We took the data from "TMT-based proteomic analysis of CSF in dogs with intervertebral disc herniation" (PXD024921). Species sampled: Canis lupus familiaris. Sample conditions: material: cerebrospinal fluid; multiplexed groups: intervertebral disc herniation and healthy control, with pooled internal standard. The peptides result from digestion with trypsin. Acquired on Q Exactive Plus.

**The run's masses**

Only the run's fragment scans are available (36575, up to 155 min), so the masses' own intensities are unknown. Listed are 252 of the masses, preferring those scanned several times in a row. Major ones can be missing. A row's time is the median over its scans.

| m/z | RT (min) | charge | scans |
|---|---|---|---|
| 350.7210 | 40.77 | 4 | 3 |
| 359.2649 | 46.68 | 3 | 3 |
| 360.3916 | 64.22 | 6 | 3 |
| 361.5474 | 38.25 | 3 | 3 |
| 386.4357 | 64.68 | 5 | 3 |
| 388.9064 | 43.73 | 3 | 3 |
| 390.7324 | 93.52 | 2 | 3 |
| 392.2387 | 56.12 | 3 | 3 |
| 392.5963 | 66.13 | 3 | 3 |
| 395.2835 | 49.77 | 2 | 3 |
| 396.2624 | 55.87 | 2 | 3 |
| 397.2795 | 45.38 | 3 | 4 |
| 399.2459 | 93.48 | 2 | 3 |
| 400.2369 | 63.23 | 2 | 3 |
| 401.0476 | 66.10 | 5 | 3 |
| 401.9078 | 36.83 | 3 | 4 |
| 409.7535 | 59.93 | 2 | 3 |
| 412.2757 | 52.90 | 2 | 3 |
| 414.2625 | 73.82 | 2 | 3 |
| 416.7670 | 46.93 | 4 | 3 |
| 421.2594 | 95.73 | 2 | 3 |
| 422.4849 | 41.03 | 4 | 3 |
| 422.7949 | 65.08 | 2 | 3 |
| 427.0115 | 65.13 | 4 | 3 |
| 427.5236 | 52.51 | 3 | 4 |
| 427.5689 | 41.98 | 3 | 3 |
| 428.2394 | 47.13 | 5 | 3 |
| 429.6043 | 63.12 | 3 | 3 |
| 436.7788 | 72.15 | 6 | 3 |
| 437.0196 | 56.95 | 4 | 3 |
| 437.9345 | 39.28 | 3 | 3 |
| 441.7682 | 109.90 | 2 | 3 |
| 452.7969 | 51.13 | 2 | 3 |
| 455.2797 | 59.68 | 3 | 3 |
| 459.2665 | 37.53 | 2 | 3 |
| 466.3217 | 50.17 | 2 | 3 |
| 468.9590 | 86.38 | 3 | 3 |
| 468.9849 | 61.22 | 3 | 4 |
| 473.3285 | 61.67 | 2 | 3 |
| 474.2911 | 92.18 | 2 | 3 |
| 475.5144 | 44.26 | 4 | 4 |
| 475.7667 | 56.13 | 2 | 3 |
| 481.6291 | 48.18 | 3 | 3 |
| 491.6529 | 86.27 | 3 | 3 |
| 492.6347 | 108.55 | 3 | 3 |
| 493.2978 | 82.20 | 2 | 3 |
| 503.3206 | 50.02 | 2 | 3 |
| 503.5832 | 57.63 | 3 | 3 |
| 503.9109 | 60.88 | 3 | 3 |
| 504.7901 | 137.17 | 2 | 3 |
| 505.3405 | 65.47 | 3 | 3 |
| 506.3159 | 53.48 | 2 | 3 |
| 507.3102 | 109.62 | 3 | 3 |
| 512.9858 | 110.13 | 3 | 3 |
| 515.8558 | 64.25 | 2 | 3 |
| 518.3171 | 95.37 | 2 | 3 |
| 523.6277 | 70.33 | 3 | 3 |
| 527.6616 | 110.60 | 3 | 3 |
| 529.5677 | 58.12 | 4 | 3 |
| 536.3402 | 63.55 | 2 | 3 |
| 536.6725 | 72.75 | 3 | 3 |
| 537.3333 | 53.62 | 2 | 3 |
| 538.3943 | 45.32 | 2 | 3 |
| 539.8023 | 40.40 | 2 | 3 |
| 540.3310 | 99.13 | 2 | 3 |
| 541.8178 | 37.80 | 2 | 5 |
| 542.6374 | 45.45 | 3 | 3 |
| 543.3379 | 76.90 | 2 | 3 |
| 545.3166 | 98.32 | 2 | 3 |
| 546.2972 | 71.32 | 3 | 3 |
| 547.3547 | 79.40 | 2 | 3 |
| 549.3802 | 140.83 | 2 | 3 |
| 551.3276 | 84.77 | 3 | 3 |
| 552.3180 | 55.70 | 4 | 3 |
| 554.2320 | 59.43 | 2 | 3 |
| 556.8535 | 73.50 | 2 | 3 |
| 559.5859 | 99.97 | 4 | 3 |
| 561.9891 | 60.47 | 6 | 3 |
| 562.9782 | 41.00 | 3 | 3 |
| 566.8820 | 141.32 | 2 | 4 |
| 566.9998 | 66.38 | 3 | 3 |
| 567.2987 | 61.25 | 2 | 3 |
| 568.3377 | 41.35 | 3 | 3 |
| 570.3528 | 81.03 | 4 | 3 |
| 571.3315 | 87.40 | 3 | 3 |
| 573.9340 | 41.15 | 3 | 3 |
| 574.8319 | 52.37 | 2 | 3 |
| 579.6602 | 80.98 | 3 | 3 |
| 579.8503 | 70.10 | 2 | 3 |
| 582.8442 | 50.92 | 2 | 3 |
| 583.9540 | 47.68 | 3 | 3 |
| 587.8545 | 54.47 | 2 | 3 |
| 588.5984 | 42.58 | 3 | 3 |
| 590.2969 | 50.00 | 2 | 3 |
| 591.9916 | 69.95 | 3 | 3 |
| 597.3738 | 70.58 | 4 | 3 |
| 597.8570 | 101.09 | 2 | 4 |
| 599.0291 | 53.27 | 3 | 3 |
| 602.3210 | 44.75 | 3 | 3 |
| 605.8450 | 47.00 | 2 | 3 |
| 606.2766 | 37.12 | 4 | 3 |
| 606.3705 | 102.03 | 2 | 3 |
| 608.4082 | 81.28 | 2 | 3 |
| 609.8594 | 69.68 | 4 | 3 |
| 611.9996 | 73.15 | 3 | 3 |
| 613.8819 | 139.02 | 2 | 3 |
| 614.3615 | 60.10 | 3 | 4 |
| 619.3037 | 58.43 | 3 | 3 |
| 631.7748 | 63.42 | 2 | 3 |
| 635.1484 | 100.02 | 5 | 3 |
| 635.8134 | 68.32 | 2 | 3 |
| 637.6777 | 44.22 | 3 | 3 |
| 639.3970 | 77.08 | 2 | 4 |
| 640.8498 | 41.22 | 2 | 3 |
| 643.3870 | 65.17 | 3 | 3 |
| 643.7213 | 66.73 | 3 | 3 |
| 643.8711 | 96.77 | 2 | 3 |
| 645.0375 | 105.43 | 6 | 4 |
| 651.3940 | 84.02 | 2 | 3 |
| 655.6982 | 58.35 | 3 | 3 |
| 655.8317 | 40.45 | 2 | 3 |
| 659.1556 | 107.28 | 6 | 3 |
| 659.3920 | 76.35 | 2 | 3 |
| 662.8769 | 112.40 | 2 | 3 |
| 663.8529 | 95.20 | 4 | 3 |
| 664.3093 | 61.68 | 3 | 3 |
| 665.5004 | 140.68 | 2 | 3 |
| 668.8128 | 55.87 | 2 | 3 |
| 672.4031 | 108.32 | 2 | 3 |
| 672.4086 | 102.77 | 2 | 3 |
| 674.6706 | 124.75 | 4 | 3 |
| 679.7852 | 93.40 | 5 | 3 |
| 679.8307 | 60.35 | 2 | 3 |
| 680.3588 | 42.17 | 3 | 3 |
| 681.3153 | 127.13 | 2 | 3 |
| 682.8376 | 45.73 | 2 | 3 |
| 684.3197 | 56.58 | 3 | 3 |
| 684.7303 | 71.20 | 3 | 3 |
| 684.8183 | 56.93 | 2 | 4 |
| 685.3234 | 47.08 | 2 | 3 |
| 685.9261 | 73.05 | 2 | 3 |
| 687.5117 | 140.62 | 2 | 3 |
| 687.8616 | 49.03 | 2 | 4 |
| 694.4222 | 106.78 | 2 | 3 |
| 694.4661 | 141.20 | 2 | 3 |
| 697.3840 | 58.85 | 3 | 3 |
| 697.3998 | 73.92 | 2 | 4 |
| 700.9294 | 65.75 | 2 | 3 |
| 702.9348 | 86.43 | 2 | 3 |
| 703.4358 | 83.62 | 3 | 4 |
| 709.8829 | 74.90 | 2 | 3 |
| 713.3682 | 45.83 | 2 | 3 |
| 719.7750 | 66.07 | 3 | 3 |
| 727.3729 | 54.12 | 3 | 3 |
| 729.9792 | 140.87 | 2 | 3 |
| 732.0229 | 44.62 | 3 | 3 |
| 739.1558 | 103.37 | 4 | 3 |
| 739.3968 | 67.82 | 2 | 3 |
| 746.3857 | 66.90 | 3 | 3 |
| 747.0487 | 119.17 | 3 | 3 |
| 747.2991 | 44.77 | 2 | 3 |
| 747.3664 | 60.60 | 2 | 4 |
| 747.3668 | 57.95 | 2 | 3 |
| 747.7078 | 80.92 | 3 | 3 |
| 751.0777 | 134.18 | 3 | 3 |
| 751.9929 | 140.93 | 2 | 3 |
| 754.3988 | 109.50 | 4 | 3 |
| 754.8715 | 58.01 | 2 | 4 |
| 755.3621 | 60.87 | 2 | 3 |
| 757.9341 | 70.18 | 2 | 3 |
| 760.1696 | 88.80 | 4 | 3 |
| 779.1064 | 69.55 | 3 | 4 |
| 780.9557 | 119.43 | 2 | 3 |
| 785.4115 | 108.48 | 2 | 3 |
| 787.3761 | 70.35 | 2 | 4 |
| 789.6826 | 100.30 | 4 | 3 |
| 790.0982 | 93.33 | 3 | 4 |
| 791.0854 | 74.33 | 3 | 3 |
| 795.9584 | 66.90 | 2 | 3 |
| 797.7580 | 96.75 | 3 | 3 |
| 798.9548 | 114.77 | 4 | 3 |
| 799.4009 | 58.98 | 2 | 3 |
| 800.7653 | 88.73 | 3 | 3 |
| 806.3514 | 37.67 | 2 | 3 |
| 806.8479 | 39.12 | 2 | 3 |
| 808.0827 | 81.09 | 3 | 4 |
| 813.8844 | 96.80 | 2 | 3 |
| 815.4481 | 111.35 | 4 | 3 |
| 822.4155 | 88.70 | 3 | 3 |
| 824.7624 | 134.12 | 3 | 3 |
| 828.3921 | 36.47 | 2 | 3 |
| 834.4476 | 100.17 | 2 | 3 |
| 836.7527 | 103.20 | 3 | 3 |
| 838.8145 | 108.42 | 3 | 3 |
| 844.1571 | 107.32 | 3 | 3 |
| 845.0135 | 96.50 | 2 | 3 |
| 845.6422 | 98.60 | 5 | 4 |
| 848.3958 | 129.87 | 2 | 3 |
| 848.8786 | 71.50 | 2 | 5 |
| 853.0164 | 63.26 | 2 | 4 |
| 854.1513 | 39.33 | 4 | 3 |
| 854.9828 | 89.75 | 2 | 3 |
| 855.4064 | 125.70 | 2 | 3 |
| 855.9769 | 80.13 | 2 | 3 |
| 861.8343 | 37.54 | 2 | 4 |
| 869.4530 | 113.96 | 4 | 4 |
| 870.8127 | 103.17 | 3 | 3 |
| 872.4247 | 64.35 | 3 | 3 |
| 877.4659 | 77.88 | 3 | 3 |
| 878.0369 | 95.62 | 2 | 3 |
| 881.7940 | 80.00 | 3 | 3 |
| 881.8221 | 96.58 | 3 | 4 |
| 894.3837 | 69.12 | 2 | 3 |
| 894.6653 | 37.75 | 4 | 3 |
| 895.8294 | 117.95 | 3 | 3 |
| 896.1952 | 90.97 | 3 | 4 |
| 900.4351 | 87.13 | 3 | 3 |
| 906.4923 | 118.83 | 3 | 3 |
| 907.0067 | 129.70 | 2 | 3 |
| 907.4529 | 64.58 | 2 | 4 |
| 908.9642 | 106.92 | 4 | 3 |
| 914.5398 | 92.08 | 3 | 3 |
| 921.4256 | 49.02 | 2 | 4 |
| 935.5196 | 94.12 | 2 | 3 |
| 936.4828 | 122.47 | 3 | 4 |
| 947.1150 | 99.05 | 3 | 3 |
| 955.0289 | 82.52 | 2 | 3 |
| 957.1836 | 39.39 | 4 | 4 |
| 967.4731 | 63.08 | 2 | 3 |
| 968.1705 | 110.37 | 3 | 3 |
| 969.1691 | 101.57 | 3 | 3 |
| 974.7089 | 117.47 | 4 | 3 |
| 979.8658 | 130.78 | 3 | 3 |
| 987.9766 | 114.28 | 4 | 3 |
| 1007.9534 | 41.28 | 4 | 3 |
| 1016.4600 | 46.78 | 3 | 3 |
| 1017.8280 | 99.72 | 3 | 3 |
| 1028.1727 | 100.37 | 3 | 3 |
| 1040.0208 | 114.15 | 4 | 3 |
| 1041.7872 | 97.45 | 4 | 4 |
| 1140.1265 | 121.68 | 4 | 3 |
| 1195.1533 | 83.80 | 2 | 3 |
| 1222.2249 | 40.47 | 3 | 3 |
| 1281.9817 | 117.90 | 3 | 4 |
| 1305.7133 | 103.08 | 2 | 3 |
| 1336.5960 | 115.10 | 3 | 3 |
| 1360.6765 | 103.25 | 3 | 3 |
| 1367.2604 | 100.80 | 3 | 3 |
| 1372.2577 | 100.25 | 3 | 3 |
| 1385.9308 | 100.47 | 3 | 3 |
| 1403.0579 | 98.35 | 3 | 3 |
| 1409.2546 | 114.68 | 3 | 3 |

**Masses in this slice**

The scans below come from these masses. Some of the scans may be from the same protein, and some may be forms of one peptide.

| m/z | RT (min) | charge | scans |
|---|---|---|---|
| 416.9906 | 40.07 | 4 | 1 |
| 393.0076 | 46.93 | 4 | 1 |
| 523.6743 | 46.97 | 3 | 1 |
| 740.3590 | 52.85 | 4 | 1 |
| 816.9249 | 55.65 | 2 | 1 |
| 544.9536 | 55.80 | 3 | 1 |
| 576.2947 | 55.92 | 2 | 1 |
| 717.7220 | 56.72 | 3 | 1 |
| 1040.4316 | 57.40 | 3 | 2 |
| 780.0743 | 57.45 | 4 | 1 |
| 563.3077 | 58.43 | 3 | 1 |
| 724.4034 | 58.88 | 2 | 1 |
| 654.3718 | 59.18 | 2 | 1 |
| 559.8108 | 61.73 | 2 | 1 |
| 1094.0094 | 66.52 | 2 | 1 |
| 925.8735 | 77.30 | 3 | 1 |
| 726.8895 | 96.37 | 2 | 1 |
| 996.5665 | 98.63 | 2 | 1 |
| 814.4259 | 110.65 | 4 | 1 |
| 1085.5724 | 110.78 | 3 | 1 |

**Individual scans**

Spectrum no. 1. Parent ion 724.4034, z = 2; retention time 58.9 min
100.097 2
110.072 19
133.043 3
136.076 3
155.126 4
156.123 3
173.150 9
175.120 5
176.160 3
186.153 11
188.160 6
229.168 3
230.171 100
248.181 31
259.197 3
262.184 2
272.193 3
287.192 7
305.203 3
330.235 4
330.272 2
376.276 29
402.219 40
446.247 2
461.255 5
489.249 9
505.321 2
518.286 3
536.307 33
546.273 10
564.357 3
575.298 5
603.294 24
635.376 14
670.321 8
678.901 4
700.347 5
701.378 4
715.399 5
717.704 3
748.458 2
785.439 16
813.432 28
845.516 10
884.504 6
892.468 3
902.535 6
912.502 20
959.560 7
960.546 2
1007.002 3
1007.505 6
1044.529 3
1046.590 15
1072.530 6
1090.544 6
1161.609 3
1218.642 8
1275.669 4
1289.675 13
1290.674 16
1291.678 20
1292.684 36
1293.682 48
Labelled peaks:
  376.276 y1 +K[+229.1629]
  536.307 y2 +C[+57.0215]
  635.376 y3 +V
  748.458 y4 +L
  845.516 y5 +P
  902.535 y6 +G
  959.560 y7 +G
  1046.590 y8 +S
  1161.609 y9 +D
  287.192 b1 +[+229.1629]-G
  402.219 b2 +D
  489.249 b3 +S
  546.273 b4 +G
  603.294 b5 +G
  700.347 b6 +P
  813.432 b7 +L
  912.502 b8 +V
  1072.530 b9 +C[+57.0215]
  259.197 a1
  461.255 a3
  575.298 a5
  785.439 a7
  884.504 a8
  715.399 prec-H2O(2+)
  133.043 immonium C(cam)
  230.171 intact tag
Match: [+229.1629]-GDSGGPLVC[+57.0215]K[+229.1629] (high, 99%)
Source protein: Complement factor I (CFI, A0A8I3Q318)

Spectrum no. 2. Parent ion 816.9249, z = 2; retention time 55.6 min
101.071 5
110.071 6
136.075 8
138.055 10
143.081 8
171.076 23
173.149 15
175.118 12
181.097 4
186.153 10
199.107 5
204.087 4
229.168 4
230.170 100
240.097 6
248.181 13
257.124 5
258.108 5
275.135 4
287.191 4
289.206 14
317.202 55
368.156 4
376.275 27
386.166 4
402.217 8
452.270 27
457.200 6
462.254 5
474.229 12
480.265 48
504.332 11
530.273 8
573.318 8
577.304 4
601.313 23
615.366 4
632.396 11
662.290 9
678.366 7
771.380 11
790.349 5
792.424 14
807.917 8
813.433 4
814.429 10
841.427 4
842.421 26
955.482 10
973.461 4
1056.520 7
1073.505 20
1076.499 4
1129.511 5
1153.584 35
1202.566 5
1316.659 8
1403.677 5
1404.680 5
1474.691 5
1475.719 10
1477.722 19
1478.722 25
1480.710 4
Labelled peaks:
  376.275 y1 +K[+229.1629]
  504.332 y2 +Q
  632.396 y3 +Q
  792.424 y4 +C[+57.0215]
  955.482 y5 +Y
  1056.520 y6 +T
  1153.584 y7 +P
  577.304 y7(2+)
  1316.659 y8 +Y
  317.202 b1 +[+229.1629]-S
  480.265 b2 +Y
  678.366 b4 +PT
  841.427 b5 +Y
  1129.511 b7 +C[+57.0215]Q
  615.366 y3-NH3
  462.254 b2-H2O
  289.206 a1
  452.270 a2
  813.433 a5
  807.917 prec-H2O(2+)
  101.071 immonium Q
  136.075 immonium Y
  230.170 intact tag
Match: [+229.1629]-SYPTYC[+57.0215]QQK[+229.1629] (high, 99%)
Source protein: Complement factor I (CFI, A0A8I3Q318)

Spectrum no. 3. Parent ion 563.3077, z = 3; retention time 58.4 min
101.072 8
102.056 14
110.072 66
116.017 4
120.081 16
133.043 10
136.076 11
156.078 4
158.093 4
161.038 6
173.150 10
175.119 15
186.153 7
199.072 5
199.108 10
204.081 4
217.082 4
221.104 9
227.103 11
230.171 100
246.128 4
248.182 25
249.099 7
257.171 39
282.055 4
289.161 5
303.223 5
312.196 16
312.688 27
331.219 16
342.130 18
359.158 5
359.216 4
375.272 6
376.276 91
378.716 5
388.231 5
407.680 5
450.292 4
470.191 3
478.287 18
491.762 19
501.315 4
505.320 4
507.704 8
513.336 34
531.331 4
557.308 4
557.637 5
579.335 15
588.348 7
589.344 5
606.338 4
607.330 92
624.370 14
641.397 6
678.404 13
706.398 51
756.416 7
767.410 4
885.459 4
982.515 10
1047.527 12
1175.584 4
Labelled peaks:
  376.276 y1 +K[+229.1629]
  513.336 y2 +H
  257.171 y2(2+)
  641.397 y3 +Q
  756.416 y4 +D
  378.716 y4(2+)
  885.459 y5 +E
  982.515 y6 +P
  491.762 y6(2+)
  331.219 b1 +[+229.1629]-T
  478.287 b2 +F
  607.330 b3 +E
  706.398 b4 +V
  1047.527 b7 +PED
  1175.584 b8 +Q
  624.370 y3-NH3
  312.688 y3-NH3(2+)
  303.223 a1
  450.292 a2
  579.335 a3
  678.404 a4
  557.308 prec-H2O(3+)
  557.637 prec-NH3(3+)
  199.108 internal PE-CO
  227.103 internal PE
  342.130 internal PED
  470.191 internal PEDQ
  101.072 immonium Q
  102.056 immonium E
  110.072 immonium H
  120.081 immonium F
  230.171 intact tag
Match: [+229.1629]-TFEVPEDQHK[+229.1629] (high, 99%)
Source protein: Complement factor I (CFI, A0A8I3Q318)

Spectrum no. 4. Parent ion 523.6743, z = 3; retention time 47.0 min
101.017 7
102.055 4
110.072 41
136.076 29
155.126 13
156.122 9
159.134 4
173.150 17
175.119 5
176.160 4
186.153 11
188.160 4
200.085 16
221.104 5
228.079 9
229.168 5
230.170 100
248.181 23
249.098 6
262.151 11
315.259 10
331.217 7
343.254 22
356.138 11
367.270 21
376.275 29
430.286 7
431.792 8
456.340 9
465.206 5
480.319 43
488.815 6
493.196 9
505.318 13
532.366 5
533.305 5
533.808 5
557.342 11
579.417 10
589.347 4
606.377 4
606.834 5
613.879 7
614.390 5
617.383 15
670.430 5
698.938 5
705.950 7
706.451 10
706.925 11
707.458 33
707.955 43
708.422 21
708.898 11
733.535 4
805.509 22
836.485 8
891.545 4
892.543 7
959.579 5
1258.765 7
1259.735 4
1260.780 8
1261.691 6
Labelled peaks:
  376.275 y1 +K[+229.1629]
  733.535 y2 +K[+229.1629]
  367.270 y2(2+)
  488.815 y4(2+) +QD
  557.342 y5(2+) +H
  613.879 y6(2+) +I
  343.254 b1 +[+229.1629]-L
  456.340 b2 +I
  836.485 b5 +HQD
  959.579 y4-NH3
  315.259 a1
  110.072 immonium H
  230.170 intact tag
Match: [+229.1629]-LIHQDK[+229.1629]K[+229.1629] (high, 98%)
Source protein: Complement factor I (CFI, A0A8I3Q318)

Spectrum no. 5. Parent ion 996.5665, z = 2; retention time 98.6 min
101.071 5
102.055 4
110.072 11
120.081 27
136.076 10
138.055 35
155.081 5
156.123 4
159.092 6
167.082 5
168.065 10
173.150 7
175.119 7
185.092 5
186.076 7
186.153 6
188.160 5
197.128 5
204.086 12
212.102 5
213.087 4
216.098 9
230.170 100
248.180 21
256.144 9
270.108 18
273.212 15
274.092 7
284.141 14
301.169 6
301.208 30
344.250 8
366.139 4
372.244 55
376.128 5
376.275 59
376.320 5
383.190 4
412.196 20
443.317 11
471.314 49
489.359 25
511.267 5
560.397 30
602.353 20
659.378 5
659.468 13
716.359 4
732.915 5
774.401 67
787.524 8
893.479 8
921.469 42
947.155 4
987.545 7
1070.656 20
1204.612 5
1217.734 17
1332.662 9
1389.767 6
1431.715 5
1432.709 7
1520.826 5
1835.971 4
Labelled peaks:
  376.275 y1 +K[+229.1629]
  489.359 y2 +I
  560.397 y3 +A
  659.468 y4 +V
  787.524 y5 +Q
  1070.656 y7 +PW
  1217.734 y8 +F
  1389.767 y10 +GD
  1520.826 y11 +M
  301.208 b1 +[+229.1629]-A
  372.244 b2 +A
  471.314 b3 +V
  602.353 b4 +M
  659.378 b5 +G
  774.401 b6 +D
  921.469 b7 +F
  1204.612 b9 +PW
  1332.662 b10 +Q
  273.212 a1
  344.250 a2
  443.317 a3
  893.479 a7
  987.545 prec-NH3(2+)
  256.144 internal PW-CO
  284.141 internal PW
  412.196 internal PWQ
  511.267 internal PWQV
  101.071 immonium Q
  120.081 immonium F
  159.092 immonium W
  230.170 intact tag
Match: [+229.1629]-AAVMGDFPWQVAIK[+229.1629] isolated at M+1 (high, 99%)
Source protein: Complement factor I (CFI, A0A8I3Q318)

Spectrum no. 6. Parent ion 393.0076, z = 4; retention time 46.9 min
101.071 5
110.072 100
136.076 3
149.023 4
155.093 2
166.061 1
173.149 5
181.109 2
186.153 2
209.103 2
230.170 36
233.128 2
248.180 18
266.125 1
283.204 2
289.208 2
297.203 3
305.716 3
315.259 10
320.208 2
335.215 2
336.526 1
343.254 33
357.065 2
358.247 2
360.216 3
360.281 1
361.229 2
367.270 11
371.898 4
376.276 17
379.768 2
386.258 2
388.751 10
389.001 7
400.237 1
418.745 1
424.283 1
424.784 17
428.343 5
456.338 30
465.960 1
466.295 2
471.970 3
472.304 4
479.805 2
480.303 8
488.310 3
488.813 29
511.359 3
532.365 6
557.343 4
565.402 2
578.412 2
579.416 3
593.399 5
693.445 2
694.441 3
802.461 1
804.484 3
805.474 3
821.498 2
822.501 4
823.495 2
The same neutral mass as scan 4, in a different charge state and at about the same time. Recurring here: that scan's b1, b2, y1, y2(2+), y4(2+) and y5(2+).
Labelled peaks:
  376.276 y1 +K[+229.1629]
  367.270 y2(2+) +K[+229.1629]
  424.784 y3(2+) +D
  488.813 y4(2+) +Q
  557.343 y5(2+) +H
  371.898 y5(3+)
  343.254 b1 +[+229.1629]-L
  456.338 b2 +I
  593.399 b3 +H
  297.203 b3(2+)
  361.229 b4(2+) +Q
  418.745 b5(2+) +D
  479.805 y4-H2O(2+)
  480.303 y4-NH3(2+)
  315.259 a1
  428.343 a2
  565.402 a3
  388.751 prec-NH3(4+)
  266.125 internal HQ
  101.071 immonium Q
  110.072 immonium H
  230.170 intact tag
  389.001 prec-NH3(4+) 13C
Match: [+229.1629]-LIHQDK[+229.1629]K[+229.1629] (high, 99%)
Source protein: Complement factor I (CFI, A0A8I3Q318)

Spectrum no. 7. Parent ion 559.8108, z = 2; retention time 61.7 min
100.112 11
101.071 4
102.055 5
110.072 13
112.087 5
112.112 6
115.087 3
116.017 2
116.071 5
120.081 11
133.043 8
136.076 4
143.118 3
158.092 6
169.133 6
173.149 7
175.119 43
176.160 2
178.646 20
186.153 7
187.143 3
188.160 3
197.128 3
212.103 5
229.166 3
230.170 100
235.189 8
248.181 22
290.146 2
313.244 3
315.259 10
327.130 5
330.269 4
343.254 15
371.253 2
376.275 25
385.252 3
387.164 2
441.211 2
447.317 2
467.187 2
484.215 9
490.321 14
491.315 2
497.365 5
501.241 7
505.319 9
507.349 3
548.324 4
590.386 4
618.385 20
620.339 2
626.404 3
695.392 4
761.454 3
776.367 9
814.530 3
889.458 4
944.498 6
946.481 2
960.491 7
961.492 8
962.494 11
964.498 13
Labelled peaks:
  175.119 y1 +R
  290.146 y2 +D
  501.241 y4 +PN
  776.367 y6 +FQ
  343.254 b1 +[+229.1629]-L
  490.321 b2 +F
  618.385 b3 +Q
  944.498 b6 +PND
  158.092 y1-NH3
  387.164 y3-NH3
  484.215 y4-NH3
  315.259 a1
  590.386 a3
  327.130 internal PND
  101.071 immonium Q
  112.087 immonium R-NH3
  120.081 immonium F
  230.170 intact tag
Match: [+229.1629]-LFQPNDR (fairly high, 95%)
Source protein: Complement factor I (CFI, A0A8I3Q318)

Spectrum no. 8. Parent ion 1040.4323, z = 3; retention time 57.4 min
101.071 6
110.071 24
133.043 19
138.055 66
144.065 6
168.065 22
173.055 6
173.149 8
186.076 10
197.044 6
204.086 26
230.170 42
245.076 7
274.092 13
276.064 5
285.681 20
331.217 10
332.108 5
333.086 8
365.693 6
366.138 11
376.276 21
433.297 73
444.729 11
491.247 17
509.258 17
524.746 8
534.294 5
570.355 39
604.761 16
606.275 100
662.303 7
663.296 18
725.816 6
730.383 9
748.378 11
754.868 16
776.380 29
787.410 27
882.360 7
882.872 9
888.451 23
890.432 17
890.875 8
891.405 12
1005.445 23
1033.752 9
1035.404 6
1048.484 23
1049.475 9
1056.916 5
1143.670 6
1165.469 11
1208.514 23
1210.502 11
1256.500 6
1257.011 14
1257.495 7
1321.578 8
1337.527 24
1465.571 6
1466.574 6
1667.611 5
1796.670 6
Labelled peaks:
  376.276 y1 +K[+229.1629]
  433.297 y2 +G
  570.355 y3 +H
  285.681 y3(2+)
  730.383 y4 +C[+57.0215]
  365.693 y4(2+)
  787.410 y5 +G
  888.451 y6 +T
  444.729 y6(2+)
  1048.484 y7 +C[+57.0215]
  524.746 y7(2+)
  1208.514 y8 +C[+57.0215]
  604.761 y8(2+)
  1321.578 y9 +L
  725.816 y10(2+) +E
  890.875 y13(2+) +QSD
  1056.916 y16(2+) +C[+57.0215]GD
  1256.500 y20(2+)
  331.217 b1 +[+229.1629]-T
  491.247 b2 +C[+57.0215]
  606.275 b3 +N[+0.9840]
  663.296 b4 +G
  776.380 b5 +I
  890.432 b6 +N
  1005.445 b7 +D
  1165.469 b8 +C[+57.0215]
  1337.527 b10 +GD
  1465.571 b11 +Q
  1796.670 b14 +SDE
  882.360 y13-NH3(2+)
  1033.752 prec-H2O(3+)
  173.055 internal N[+0.9840]G
  245.076 internal DE
  276.064 internal C[+57.0215]N[+0.9840]
  332.108 internal SDE
  333.086 internal C[+57.0215]N[+0.9840]G
  101.071 immonium Q
  110.071 immonium H
  133.043 immonium C(cam)
  230.170 intact tag
  1257.011 y20(2+) 13C
  1466.574 b11 13C
Match: [+229.1629]-TC[+57.0215]N[+0.9840]GINDC[+57.0215]GDQSDELC[+57.0215]C[+57.0215]TGC[+57.0215]HGK[+229.1629] isolated at M+2 (fairly high, 90%)
Source protein: Complement factor I (CFI, A0A8I3Q318)

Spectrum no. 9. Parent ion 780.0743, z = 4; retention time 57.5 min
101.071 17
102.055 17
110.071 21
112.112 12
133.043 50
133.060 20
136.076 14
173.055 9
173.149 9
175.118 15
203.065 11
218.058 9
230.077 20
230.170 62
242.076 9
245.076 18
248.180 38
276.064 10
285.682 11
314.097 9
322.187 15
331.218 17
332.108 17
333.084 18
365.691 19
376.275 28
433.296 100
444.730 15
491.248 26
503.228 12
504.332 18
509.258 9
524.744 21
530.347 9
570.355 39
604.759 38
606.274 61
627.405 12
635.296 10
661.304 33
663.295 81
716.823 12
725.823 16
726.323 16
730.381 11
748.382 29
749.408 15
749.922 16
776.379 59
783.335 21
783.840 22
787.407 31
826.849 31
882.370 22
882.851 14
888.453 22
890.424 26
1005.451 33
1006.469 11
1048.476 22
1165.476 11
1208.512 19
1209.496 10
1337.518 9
Labelled peaks:
  376.275 y1 +K[+229.1629]
  433.296 y2 +G
  570.355 y3 +H
  285.682 y3(2+)
  730.381 y4 +C[+57.0215]
  365.691 y4(2+)
  787.407 y5 +G
  888.453 y6 +T
  444.730 y6(2+)
  1048.476 y7 +C[+57.0215]
  524.744 y7(2+)
  1208.512 y8 +C[+57.0215]
  604.759 y8(2+)
  661.304 y9(2+) +L
  725.823 y10(2+) +E
  783.335 y11(2+) +D
  826.849 y12(2+) +S
  331.218 b1 +[+229.1629]-T
  491.248 b2 +C[+57.0215]
  606.274 b3 +N[+0.9840]
  663.295 b4 +G
  776.379 b5 +I
  890.424 b6 +N
  1005.451 b7 +D
  1165.476 b8 +C[+57.0215]
  1337.518 b10 +GD
  716.823 y10-H2O(2+)
  882.370 y13-NH3(2+)
  635.296 a4
  748.382 a5
  173.055 internal N[+0.9840]G
  203.065 internal SD
  218.058 internal C[+57.0215]G
  230.077 internal ND
  245.076 internal DE
  276.064 internal C[+57.0215]N[+0.9840]
  314.097 internal SDE-H2O
  332.108 internal SDE
  333.084 internal C[+57.0215]N[+0.9840]G
  101.071 immonium Q
  102.055 immonium E
  110.071 immonium H
  133.043 immonium C(cam)
  230.170 intact tag
  726.323 y10(2+) 13C
  783.840 y11(2+) 13C
Match: [+229.1629]-TC[+57.0215]N[+0.9840]GINDC[+57.0215]GDQSDELC[+57.0215]C[+57.0215]TGC[+57.0215]HGK[+229.1629] (high, 99%)
Source protein: Complement factor I (CFI, A0A8I3Q318)

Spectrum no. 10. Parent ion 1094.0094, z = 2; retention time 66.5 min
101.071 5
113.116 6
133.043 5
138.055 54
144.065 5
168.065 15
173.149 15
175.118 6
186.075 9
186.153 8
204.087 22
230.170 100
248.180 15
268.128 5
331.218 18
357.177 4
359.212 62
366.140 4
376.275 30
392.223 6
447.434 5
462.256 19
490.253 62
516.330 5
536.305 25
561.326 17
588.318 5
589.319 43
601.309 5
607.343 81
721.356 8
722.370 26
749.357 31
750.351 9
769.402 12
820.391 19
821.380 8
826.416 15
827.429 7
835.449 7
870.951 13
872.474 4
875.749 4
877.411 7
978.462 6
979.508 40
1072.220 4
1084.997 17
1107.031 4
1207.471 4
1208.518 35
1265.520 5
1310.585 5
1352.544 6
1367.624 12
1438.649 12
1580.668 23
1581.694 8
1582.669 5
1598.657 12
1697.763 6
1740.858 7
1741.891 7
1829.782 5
Labelled peaks:
  376.275 y1 +K[+229.1629]
  536.305 y2 +C[+57.0215]
  607.343 y3 +A
  722.370 y4 +D
  835.449 y5 +I
  979.508 y7 +GS
  1310.585 y10 +TDD
  1367.624 y11 +G
  1438.649 y12 +A
  1697.763 y14 +VC[+57.0215]
  359.212 b1 +[+229.1629]-E
  490.253 b2 +M
  589.319 b3 +V
  749.357 b4 +C[+57.0215]
  820.391 b5 +A
  877.411 b6 +G
  978.462 b7 +T
  1208.518 b9 +DD
  1265.520 b10 +G
  1352.544 b11 +S
  1580.668 b13 +ID
  1581.694 y13-NH3
  331.218 a1
  462.256 a2
  561.326 a3
  721.356 a4
  1084.997 prec-H2O(2+)
  133.043 immonium C(cam)
  230.170 intact tag
Match: [+229.1629]-EMVC[+57.0215]AGTDDGSIDAC[+57.0215]K[+229.1629] (high, 99%)
Source protein: Complement factor I (CFI, A0A8I3Q318)

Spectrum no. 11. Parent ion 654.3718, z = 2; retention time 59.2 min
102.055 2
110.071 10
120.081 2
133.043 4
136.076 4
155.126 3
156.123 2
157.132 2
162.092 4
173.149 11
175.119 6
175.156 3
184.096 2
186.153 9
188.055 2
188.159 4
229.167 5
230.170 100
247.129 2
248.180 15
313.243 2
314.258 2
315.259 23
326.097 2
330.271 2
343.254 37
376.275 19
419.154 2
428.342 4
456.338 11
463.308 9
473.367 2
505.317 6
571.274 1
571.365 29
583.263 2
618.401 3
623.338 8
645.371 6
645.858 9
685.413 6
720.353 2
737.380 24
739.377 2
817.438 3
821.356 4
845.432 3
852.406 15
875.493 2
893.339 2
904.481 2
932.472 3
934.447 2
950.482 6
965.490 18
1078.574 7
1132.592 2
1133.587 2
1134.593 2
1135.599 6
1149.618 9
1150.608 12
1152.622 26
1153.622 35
Labelled peaks:
  376.275 y1 +K[+229.1629]
  463.308 y2 +S
  623.338 y3 +C[+57.0215]
  737.380 y4 +N
  852.406 y5 +D
  965.490 y6 +I
  343.254 b1 +[+229.1629]-L
  456.338 b2 +I
  571.365 b3 +D
  685.413 b4 +N
  845.432 b5 +C[+57.0215]
  932.472 b6 +S
  720.353 y4-NH3
  315.259 a1
  428.342 a2
  817.438 a5
  904.481 a6
  645.371 prec-H2O(2+)
  645.858 prec-NH3(2+)
  133.043 immonium C(cam)
  230.170 intact tag
Match: [+229.1629]-LIDNC[+57.0215]SK[+229.1629] (high, 99%)
Source protein: Complement factor I (CFI, A0A8I3Q318)

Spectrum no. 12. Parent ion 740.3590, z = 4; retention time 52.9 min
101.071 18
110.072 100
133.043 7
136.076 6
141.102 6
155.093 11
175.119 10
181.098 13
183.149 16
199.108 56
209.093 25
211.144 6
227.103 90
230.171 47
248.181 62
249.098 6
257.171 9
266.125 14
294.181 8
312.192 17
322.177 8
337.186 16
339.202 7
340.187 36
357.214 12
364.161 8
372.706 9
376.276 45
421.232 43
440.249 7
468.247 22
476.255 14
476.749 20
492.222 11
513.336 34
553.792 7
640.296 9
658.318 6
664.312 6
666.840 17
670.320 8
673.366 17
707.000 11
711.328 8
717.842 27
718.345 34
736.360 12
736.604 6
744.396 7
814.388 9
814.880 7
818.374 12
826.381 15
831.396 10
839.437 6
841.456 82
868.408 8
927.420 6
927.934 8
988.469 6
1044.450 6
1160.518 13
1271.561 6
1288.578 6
Labelled peaks: -
Match: no confident match

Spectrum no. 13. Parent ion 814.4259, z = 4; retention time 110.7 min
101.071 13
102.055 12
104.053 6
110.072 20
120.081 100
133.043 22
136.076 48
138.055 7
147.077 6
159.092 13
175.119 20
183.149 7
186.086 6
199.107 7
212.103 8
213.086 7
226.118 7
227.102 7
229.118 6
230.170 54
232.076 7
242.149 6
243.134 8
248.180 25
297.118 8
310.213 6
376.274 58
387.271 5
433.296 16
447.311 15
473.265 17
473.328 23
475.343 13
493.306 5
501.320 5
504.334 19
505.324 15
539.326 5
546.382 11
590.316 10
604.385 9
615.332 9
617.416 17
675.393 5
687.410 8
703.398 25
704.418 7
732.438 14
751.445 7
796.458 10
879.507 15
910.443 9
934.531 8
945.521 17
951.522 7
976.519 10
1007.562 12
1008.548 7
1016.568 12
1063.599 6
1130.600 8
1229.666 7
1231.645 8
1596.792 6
Labelled peaks:
  376.274 y1 +K[+229.1629]
  504.334 y2 +Q
  617.416 y3 +I
  732.438 y4 +D
  879.507 y5 +F
  1007.562 y7 +GA
  590.316 b3 +[+229.1629]-SWS
  703.398 b4 +I
  945.521 b6 +LE
  1016.568 b7 +A
  1130.600 b8 +N
  1229.666 b9 +V
  101.071 immonium Q
  102.055 immonium E
  120.081 immonium F
  133.043 immonium C(cam)
  159.092 immonium W
  230.170 intact tag
Match: [+229.1629]-SWSILEANVAC[+57.0215]VDLGFQQGAFDIQK[+229.1629] (high, 99%)
Source protein: Complement factor I (CFI, A0A8I3Q318)

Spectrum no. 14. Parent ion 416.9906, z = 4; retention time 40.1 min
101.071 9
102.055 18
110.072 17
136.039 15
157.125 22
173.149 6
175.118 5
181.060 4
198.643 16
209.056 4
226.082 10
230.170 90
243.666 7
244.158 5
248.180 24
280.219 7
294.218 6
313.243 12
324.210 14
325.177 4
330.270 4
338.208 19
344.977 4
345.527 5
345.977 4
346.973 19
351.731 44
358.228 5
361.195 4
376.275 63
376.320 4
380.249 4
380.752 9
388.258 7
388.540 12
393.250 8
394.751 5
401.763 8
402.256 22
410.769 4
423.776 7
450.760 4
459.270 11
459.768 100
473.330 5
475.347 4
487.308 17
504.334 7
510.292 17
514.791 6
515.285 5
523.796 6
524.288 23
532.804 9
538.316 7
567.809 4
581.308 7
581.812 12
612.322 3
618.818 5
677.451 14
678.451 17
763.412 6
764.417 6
Labelled peaks:
  376.275 y1 +K[+229.1629]
  504.334 y2 +Q
  294.218 b1(2+) +[+229.1629]-K[+229.1629]
  351.731 b2(2+) +D
  402.256 b3(2+) +T
  459.768 b4(2+) +D
  524.288 b5(2+) +E
  581.308 b6(2+) +N
  487.308 y2-NH3
  244.158 y2-NH3(2+)
  393.250 b3-H2O(2+)
  450.760 b4-H2O(2+)
  515.285 b5-H2O(2+)
  101.071 immonium Q
  102.055 immonium E
  230.170 intact tag
Match: [+229.1629]-K[+229.1629]DTDENQK[+229.1629] (high, 99%)
Source protein: Complement factor I (CFI, A0A8I3Q318)

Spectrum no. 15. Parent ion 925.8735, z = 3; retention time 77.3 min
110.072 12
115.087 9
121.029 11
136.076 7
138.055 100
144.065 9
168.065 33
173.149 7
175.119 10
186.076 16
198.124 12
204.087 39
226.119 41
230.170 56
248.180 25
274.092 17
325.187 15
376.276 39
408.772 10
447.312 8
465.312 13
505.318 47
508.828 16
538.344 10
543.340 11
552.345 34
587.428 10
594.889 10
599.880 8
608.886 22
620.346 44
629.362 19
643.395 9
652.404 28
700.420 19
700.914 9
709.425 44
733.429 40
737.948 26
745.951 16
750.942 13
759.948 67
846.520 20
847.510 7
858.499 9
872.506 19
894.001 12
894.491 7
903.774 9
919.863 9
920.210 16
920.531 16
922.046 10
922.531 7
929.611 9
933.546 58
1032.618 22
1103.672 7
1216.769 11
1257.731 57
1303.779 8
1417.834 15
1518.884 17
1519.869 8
Labelled peaks:
  376.276 y1 +K[+229.1629]
  505.318 y2 +E
  620.346 y3 +D
  733.429 y4 +L
  846.520 y5 +L
  933.546 y6 +S
  1032.618 y7 +V
  1257.731 y9 +PQ
  629.362 y9(2+)
  587.428 b1 +[+229.1629]-K[+229.1629]
  408.772 b3(2+) +TQ
  929.611 b4 +L
  465.312 b4(2+)
  508.828 b5(2+) +S
  1103.672 b6 +S
  552.345 b6(2+)
  1216.769 b7 +L
  608.886 b7(2+)
  652.404 b8(2+) +S
  1417.834 b9 +N
  709.425 b9(2+)
  1518.884 b10 +T
  759.948 b10(2+)
  872.506 b12(2+) +PQ
  922.046 b13(2+) +V
  543.340 b6-H2O(2+)
  599.880 b7-H2O(2+)
  643.395 b8-H2O(2+)
  700.420 b9-H2O(2+)
  700.914 b9-NH3(2+)
  750.942 b10-H2O(2+)
  919.863 prec-H2O(3+)
  198.124 internal PQ-CO
  226.119 internal PQ
  325.187 internal PQV
  230.170 intact tag
Match: [+229.1629]-K[+229.1629]TQLSSLSNTPQVSLLDEK[+229.1629] (high, 99%)
Source protein: Complement factor I (CFI, A0A8I3Q318)

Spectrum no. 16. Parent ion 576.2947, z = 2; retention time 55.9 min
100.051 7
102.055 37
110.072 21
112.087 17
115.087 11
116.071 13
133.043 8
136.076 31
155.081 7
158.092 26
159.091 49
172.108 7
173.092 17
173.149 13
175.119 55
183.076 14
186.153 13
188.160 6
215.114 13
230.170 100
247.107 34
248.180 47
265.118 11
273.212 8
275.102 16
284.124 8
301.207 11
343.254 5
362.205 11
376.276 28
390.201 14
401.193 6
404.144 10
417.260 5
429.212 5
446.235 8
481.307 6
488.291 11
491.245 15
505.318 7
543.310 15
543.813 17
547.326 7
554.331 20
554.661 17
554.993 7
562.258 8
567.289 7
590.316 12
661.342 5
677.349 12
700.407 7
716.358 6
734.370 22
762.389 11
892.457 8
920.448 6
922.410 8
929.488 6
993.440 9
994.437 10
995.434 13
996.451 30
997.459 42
Labelled peaks:
  175.119 y1 +R
  661.342 y6
  762.389 y7 +T
  390.201 b1 +[+229.1629]-C[+57.0215]
  491.245 b2 +T
  590.316 b3 +V
  677.349 b4 +S
  734.370 b5 +G
  920.448 b6 +W
  158.092 y1-NH3
  215.114 y2-NH3
  401.193 y3-NH3
  716.358 b5-H2O
  362.205 a1
  892.457 a6
  567.289 prec-H2O(2+)
  112.087 immonium R-NH3
  133.043 immonium C(cam)
  159.091 immonium W
  230.170 intact tag
Match: [+229.1629]-C[+57.0215]TVSGWGR (high, 99%)
Source protein: Complement factor I (CFI, A0A8I3Q318)

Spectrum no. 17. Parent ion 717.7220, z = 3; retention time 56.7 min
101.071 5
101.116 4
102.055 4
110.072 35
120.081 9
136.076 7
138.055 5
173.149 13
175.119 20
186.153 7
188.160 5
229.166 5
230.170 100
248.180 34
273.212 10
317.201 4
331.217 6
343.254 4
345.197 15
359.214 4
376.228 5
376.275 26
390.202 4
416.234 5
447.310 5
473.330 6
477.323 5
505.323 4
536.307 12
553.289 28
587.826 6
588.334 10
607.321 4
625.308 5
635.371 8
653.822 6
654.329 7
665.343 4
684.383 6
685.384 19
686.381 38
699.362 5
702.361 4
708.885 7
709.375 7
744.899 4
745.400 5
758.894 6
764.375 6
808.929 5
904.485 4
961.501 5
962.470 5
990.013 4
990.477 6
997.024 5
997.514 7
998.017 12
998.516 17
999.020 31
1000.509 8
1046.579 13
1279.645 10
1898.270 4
Compared with scan 1, the neutral mass is about 703.35 Da heavier. The peaks in common include that scan's y1, y2, y3 and y8.
Labelled peaks:
  376.275 y1 +K[+229.1629]
  536.307 y2 +C[+57.0215]
  635.371 y3 +V
  1046.579 y8
  345.197 b1 +[+229.1629]-D
  416.234 b2 +A
  553.289 b6(2+)
  625.308 b8(2+) +SG
  653.822 b9(2+) +G
  702.361 b10(2+) +P
  758.894 b11(2+) +L
  317.201 a1
  230.170 intact tag
  654.329 b9(2+) 13C
Match: [+229.1629]-DAC[+57.0215]K[+229.1629]GDSGGPLVC[+57.0215]K[+229.1629] (high, 99%)
Source protein: Complement factor I (CFI, A0A8I3Q318)

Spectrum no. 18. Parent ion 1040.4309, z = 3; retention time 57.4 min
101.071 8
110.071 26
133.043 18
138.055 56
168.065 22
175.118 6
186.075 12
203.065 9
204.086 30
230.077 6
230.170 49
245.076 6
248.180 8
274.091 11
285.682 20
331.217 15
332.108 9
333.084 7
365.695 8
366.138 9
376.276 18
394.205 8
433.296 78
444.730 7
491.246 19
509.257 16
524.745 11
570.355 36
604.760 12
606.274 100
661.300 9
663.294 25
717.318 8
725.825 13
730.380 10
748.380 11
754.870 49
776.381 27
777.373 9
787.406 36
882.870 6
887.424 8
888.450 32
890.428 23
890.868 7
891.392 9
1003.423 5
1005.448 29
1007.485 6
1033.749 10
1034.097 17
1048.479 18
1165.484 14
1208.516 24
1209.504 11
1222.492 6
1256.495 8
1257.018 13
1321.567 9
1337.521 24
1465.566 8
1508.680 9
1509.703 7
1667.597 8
Labelled peaks:
  376.276 y1 +K[+229.1629]
  433.296 y2 +G
  570.355 y3 +H
  285.682 y3(2+)
  730.380 y4 +C[+57.0215]
  365.695 y4(2+)
  787.406 y5 +G
  394.205 y5(2+)
  888.450 y6 +T
  444.730 y6(2+)
  1048.479 y7 +C[+57.0215]
  524.745 y7(2+)
  1208.516 y8 +C[+57.0215]
  604.760 y8(2+)
  661.300 y9(2+) +L
  725.825 y10(2+) +E
  890.868 y13(2+) +QSD
  1256.495 y20(2+)
  331.217 b1 +[+229.1629]-T
  491.246 b2 +C[+57.0215]
  606.274 b3 +N[+0.9840]
  663.294 b4 +G
  776.381 b5 +I
  890.428 b6 +N
  1005.448 b7 +D
  1165.484 b8 +C[+57.0215]
  1222.492 b9 +G
  1337.521 b10 +D
  1465.566 b11 +Q
  717.318 y10-NH3(2+)
  748.380 a5
  1033.749 prec-H2O(3+)
  1034.097 prec-NH3(3+)
  203.065 internal SD
  230.077 internal ND
  245.076 internal DE
  332.108 internal SDE
  333.084 internal C[+57.0215]N[+0.9840]G
  101.071 immonium Q
  110.071 immonium H
  133.043 immonium C(cam)
  230.170 intact tag
Match: [+229.1629]-TC[+57.0215]N[+0.9840]GINDC[+57.0215]GDQSDELC[+57.0215]C[+57.0215]TGC[+57.0215]HGK[+229.1629] isolated at M+2 (fairly high, 90%)
Source protein: Complement factor I (CFI, A0A8I3Q318)

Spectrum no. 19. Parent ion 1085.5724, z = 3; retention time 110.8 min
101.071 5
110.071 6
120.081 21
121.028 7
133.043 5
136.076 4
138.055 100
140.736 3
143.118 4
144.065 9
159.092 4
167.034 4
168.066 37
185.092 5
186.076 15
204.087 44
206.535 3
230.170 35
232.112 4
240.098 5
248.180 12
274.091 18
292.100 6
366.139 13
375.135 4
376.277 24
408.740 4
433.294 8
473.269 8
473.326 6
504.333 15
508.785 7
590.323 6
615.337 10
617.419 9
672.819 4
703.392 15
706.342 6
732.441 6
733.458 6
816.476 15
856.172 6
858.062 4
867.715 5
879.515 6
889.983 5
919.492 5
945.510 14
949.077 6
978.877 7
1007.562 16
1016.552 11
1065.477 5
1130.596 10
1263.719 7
The same neutral mass as scan 13, in a different charge state and at about the same time. The peaks in common include scan 13's b7, b8, y1, y2, y3, y4, y5 and y7.
Labelled peaks:
  376.277 y1 +K[+229.1629]
  504.333 y2 +Q
  617.419 y3 +I
  732.441 y4 +D
  879.515 y5 +F
  1007.562 y7 +GA
  703.392 b4
  816.476 b5 +L
  945.510 b6 +E
  1016.552 b7 +A
  1130.596 b8 +N
  101.071 immonium Q
  120.081 immonium F
  133.043 immonium C(cam)
  159.092 immonium W
  230.170 intact tag
Match: [+229.1629]-SWSILEANVAC[+57.0215]VDLGFQQGAFDIQK[+229.1629] (high, 99%)
Source protein: Complement factor I (CFI, A0A8I3Q318)

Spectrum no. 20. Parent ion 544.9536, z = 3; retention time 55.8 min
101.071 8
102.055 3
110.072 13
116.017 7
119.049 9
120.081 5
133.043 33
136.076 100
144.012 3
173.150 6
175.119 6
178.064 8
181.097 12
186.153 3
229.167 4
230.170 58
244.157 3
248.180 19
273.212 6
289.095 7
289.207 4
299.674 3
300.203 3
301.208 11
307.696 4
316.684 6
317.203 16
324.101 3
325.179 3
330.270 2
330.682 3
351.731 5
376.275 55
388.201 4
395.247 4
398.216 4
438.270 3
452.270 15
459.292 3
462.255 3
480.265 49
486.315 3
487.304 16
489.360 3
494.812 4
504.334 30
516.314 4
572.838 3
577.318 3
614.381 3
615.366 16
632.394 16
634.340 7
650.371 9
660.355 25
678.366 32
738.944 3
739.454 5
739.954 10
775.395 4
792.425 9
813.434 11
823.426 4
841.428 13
Same neutral mass as scan 2, in a different charge state and at about the same time. Recurring here: that scan's b1, b2, b4, b5, y1, y2, y3 and y4.
Labelled peaks:
  376.275 y1 +K[+229.1629]
  504.334 y2 +Q
  632.394 y3 +Q
  792.425 y4 +C[+57.0215]
  317.203 b1 +[+229.1629]-S
  480.265 b2 +Y
  577.318 b3 +P
  678.366 b4 +T
  841.428 b5 +Y
  487.304 y2-NH3
  244.157 y2-NH3(2+)
  614.381 y3-H2O
  615.366 y3-NH3
  775.395 y4-NH3
  388.201 y4-NH3(2+)
  462.255 b2-H2O
  660.355 b4-H2O
  823.426 b5-H2O
  289.207 a1
  452.270 a2
  650.371 a4
  813.434 a5
  289.095 internal C[+57.0215]Q
  324.101 internal YC[+57.0215]
  101.071 immonium Q
  133.043 immonium C(cam)
  136.076 immonium Y
  230.170 intact tag
Match: [+229.1629]-SYPTYC[+57.0215]QQK[+229.1629] (high, 99%)
Source protein: Complement factor I (CFI, A0A8I3Q318)

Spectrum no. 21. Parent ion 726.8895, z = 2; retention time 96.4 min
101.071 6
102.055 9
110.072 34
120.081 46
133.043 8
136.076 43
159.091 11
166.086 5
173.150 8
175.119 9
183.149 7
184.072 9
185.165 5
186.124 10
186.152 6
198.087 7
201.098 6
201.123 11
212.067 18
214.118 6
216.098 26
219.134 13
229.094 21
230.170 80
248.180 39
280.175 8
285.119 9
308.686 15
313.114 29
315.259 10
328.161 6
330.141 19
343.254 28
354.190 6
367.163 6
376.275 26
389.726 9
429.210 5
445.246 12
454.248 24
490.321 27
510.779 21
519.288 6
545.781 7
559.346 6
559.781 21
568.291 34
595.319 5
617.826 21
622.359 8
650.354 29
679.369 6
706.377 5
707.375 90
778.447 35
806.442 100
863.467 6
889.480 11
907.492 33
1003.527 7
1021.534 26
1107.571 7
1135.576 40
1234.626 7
Labelled peaks:
  219.134 y2 +LS
  343.254 b1 +[+229.1629]-L
  490.321 b2 +F
  650.354 b3 +C[+57.0215]
  707.375 b4 +G
  806.442 b5 +V
  907.492 b6 +T
  1021.534 b7 +N
  1135.576 b8 +N
  201.123 y2-H2O
  889.480 b6-H2O
  1003.527 b7-H2O
  315.259 a1
  622.359 a3
  778.447 a5
  186.124 internal NV-CO
  198.087 internal TN-H2O
  201.098 internal NN-CO
  214.118 internal NV
  216.098 internal TN
  229.094 internal NN
  328.161 internal NNV
  330.141 internal TNN
  429.210 internal VTNN
  120.081 immonium F
  133.043 immonium C(cam)
  230.170 intact tag
Match: [+229.1629]-LFC[+57.0215]GVTNNVLS (high, 99%)
Source protein: Complement factor I (CFI, A0A8I3Q318)

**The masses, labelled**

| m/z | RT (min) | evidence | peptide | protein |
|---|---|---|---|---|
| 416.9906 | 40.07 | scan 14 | [+229.1629]-K[+229.1629]DTDENQK[+229.1629] | CFI |
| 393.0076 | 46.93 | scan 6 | [+229.1629]-LIHQDK[+229.1629]K[+229.1629] | CFI |
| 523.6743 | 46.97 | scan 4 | [+229.1629]-LIHQDK[+229.1629]K[+229.1629] | CFI |
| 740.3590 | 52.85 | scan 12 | unknown | - |
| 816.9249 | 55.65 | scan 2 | [+229.1629]-SYPTYC[+57.0215]QQK[+229.1629] | CFI |
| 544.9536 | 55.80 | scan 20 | [+229.1629]-SYPTYC[+57.0215]QQK[+229.1629] | CFI |
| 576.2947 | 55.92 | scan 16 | [+229.1629]-C[+57.0215]TVSGWGR | CFI |
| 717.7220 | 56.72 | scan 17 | [+229.1629]-DAC[+57.0215]K[+229.1629]GDSGGPLVC[+57.0215]K[+229.1629] | CFI |
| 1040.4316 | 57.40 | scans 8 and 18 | [+229.1629]-TC[+57.0215]N[+0.9840]GINDC[+57.0215]GDQSDELC[+57.0215]C[+57.0215]TGC[+57.0215]HGK[+229.1629] isolated at M+2 | CFI |
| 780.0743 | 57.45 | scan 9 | [+229.1629]-TC[+57.0215]N[+0.9840]GINDC[+57.0215]GDQSDELC[+57.0215]C[+57.0215]TGC[+57.0215]HGK[+229.1629] | CFI |
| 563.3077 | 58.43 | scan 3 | [+229.1629]-TFEVPEDQHK[+229.1629] | CFI |
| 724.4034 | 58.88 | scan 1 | [+229.1629]-GDSGGPLVC[+57.0215]K[+229.1629] | CFI |
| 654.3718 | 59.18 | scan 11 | [+229.1629]-LIDNC[+57.0215]SK[+229.1629] | CFI |
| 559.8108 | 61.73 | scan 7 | [+229.1629]-LFQPNDR | CFI |
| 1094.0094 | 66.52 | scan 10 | [+229.1629]-EMVC[+57.0215]AGTDDGSIDAC[+57.0215]K[+229.1629] | CFI |
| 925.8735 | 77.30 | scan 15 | [+229.1629]-K[+229.1629]TQLSSLSNTPQVSLLDEK[+229.1629] | CFI |
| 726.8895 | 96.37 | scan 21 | [+229.1629]-LFC[+57.0215]GVTNNVLS | CFI |
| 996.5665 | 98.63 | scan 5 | [+229.1629]-AAVMGDFPWQVAIK[+229.1629] isolated at M+1 | CFI |
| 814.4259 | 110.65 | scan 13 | [+229.1629]-SWSILEANVAC[+57.0215]VDLGFQQGAFDIQK[+229.1629] | CFI |
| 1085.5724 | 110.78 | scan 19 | [+229.1629]-SWSILEANVAC[+57.0215]VDLGFQQGAFDIQK[+229.1629] | CFI |

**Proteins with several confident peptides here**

- Scans 1, 2, 3, 4, 5, 6, 7, 8, 9, 10, 11, 13, 14, 15, 16, 17, 18, 19, 20 and 21: 15 peptides of Complement factor I (CFI, A0A8I3Q318). These scans cover residues 19-26, 31-49, 98-106, 148-154, 161-195, 256-278, 342-352, 362-375, 476-490, 507-513 and 523-548 of its 599 residues.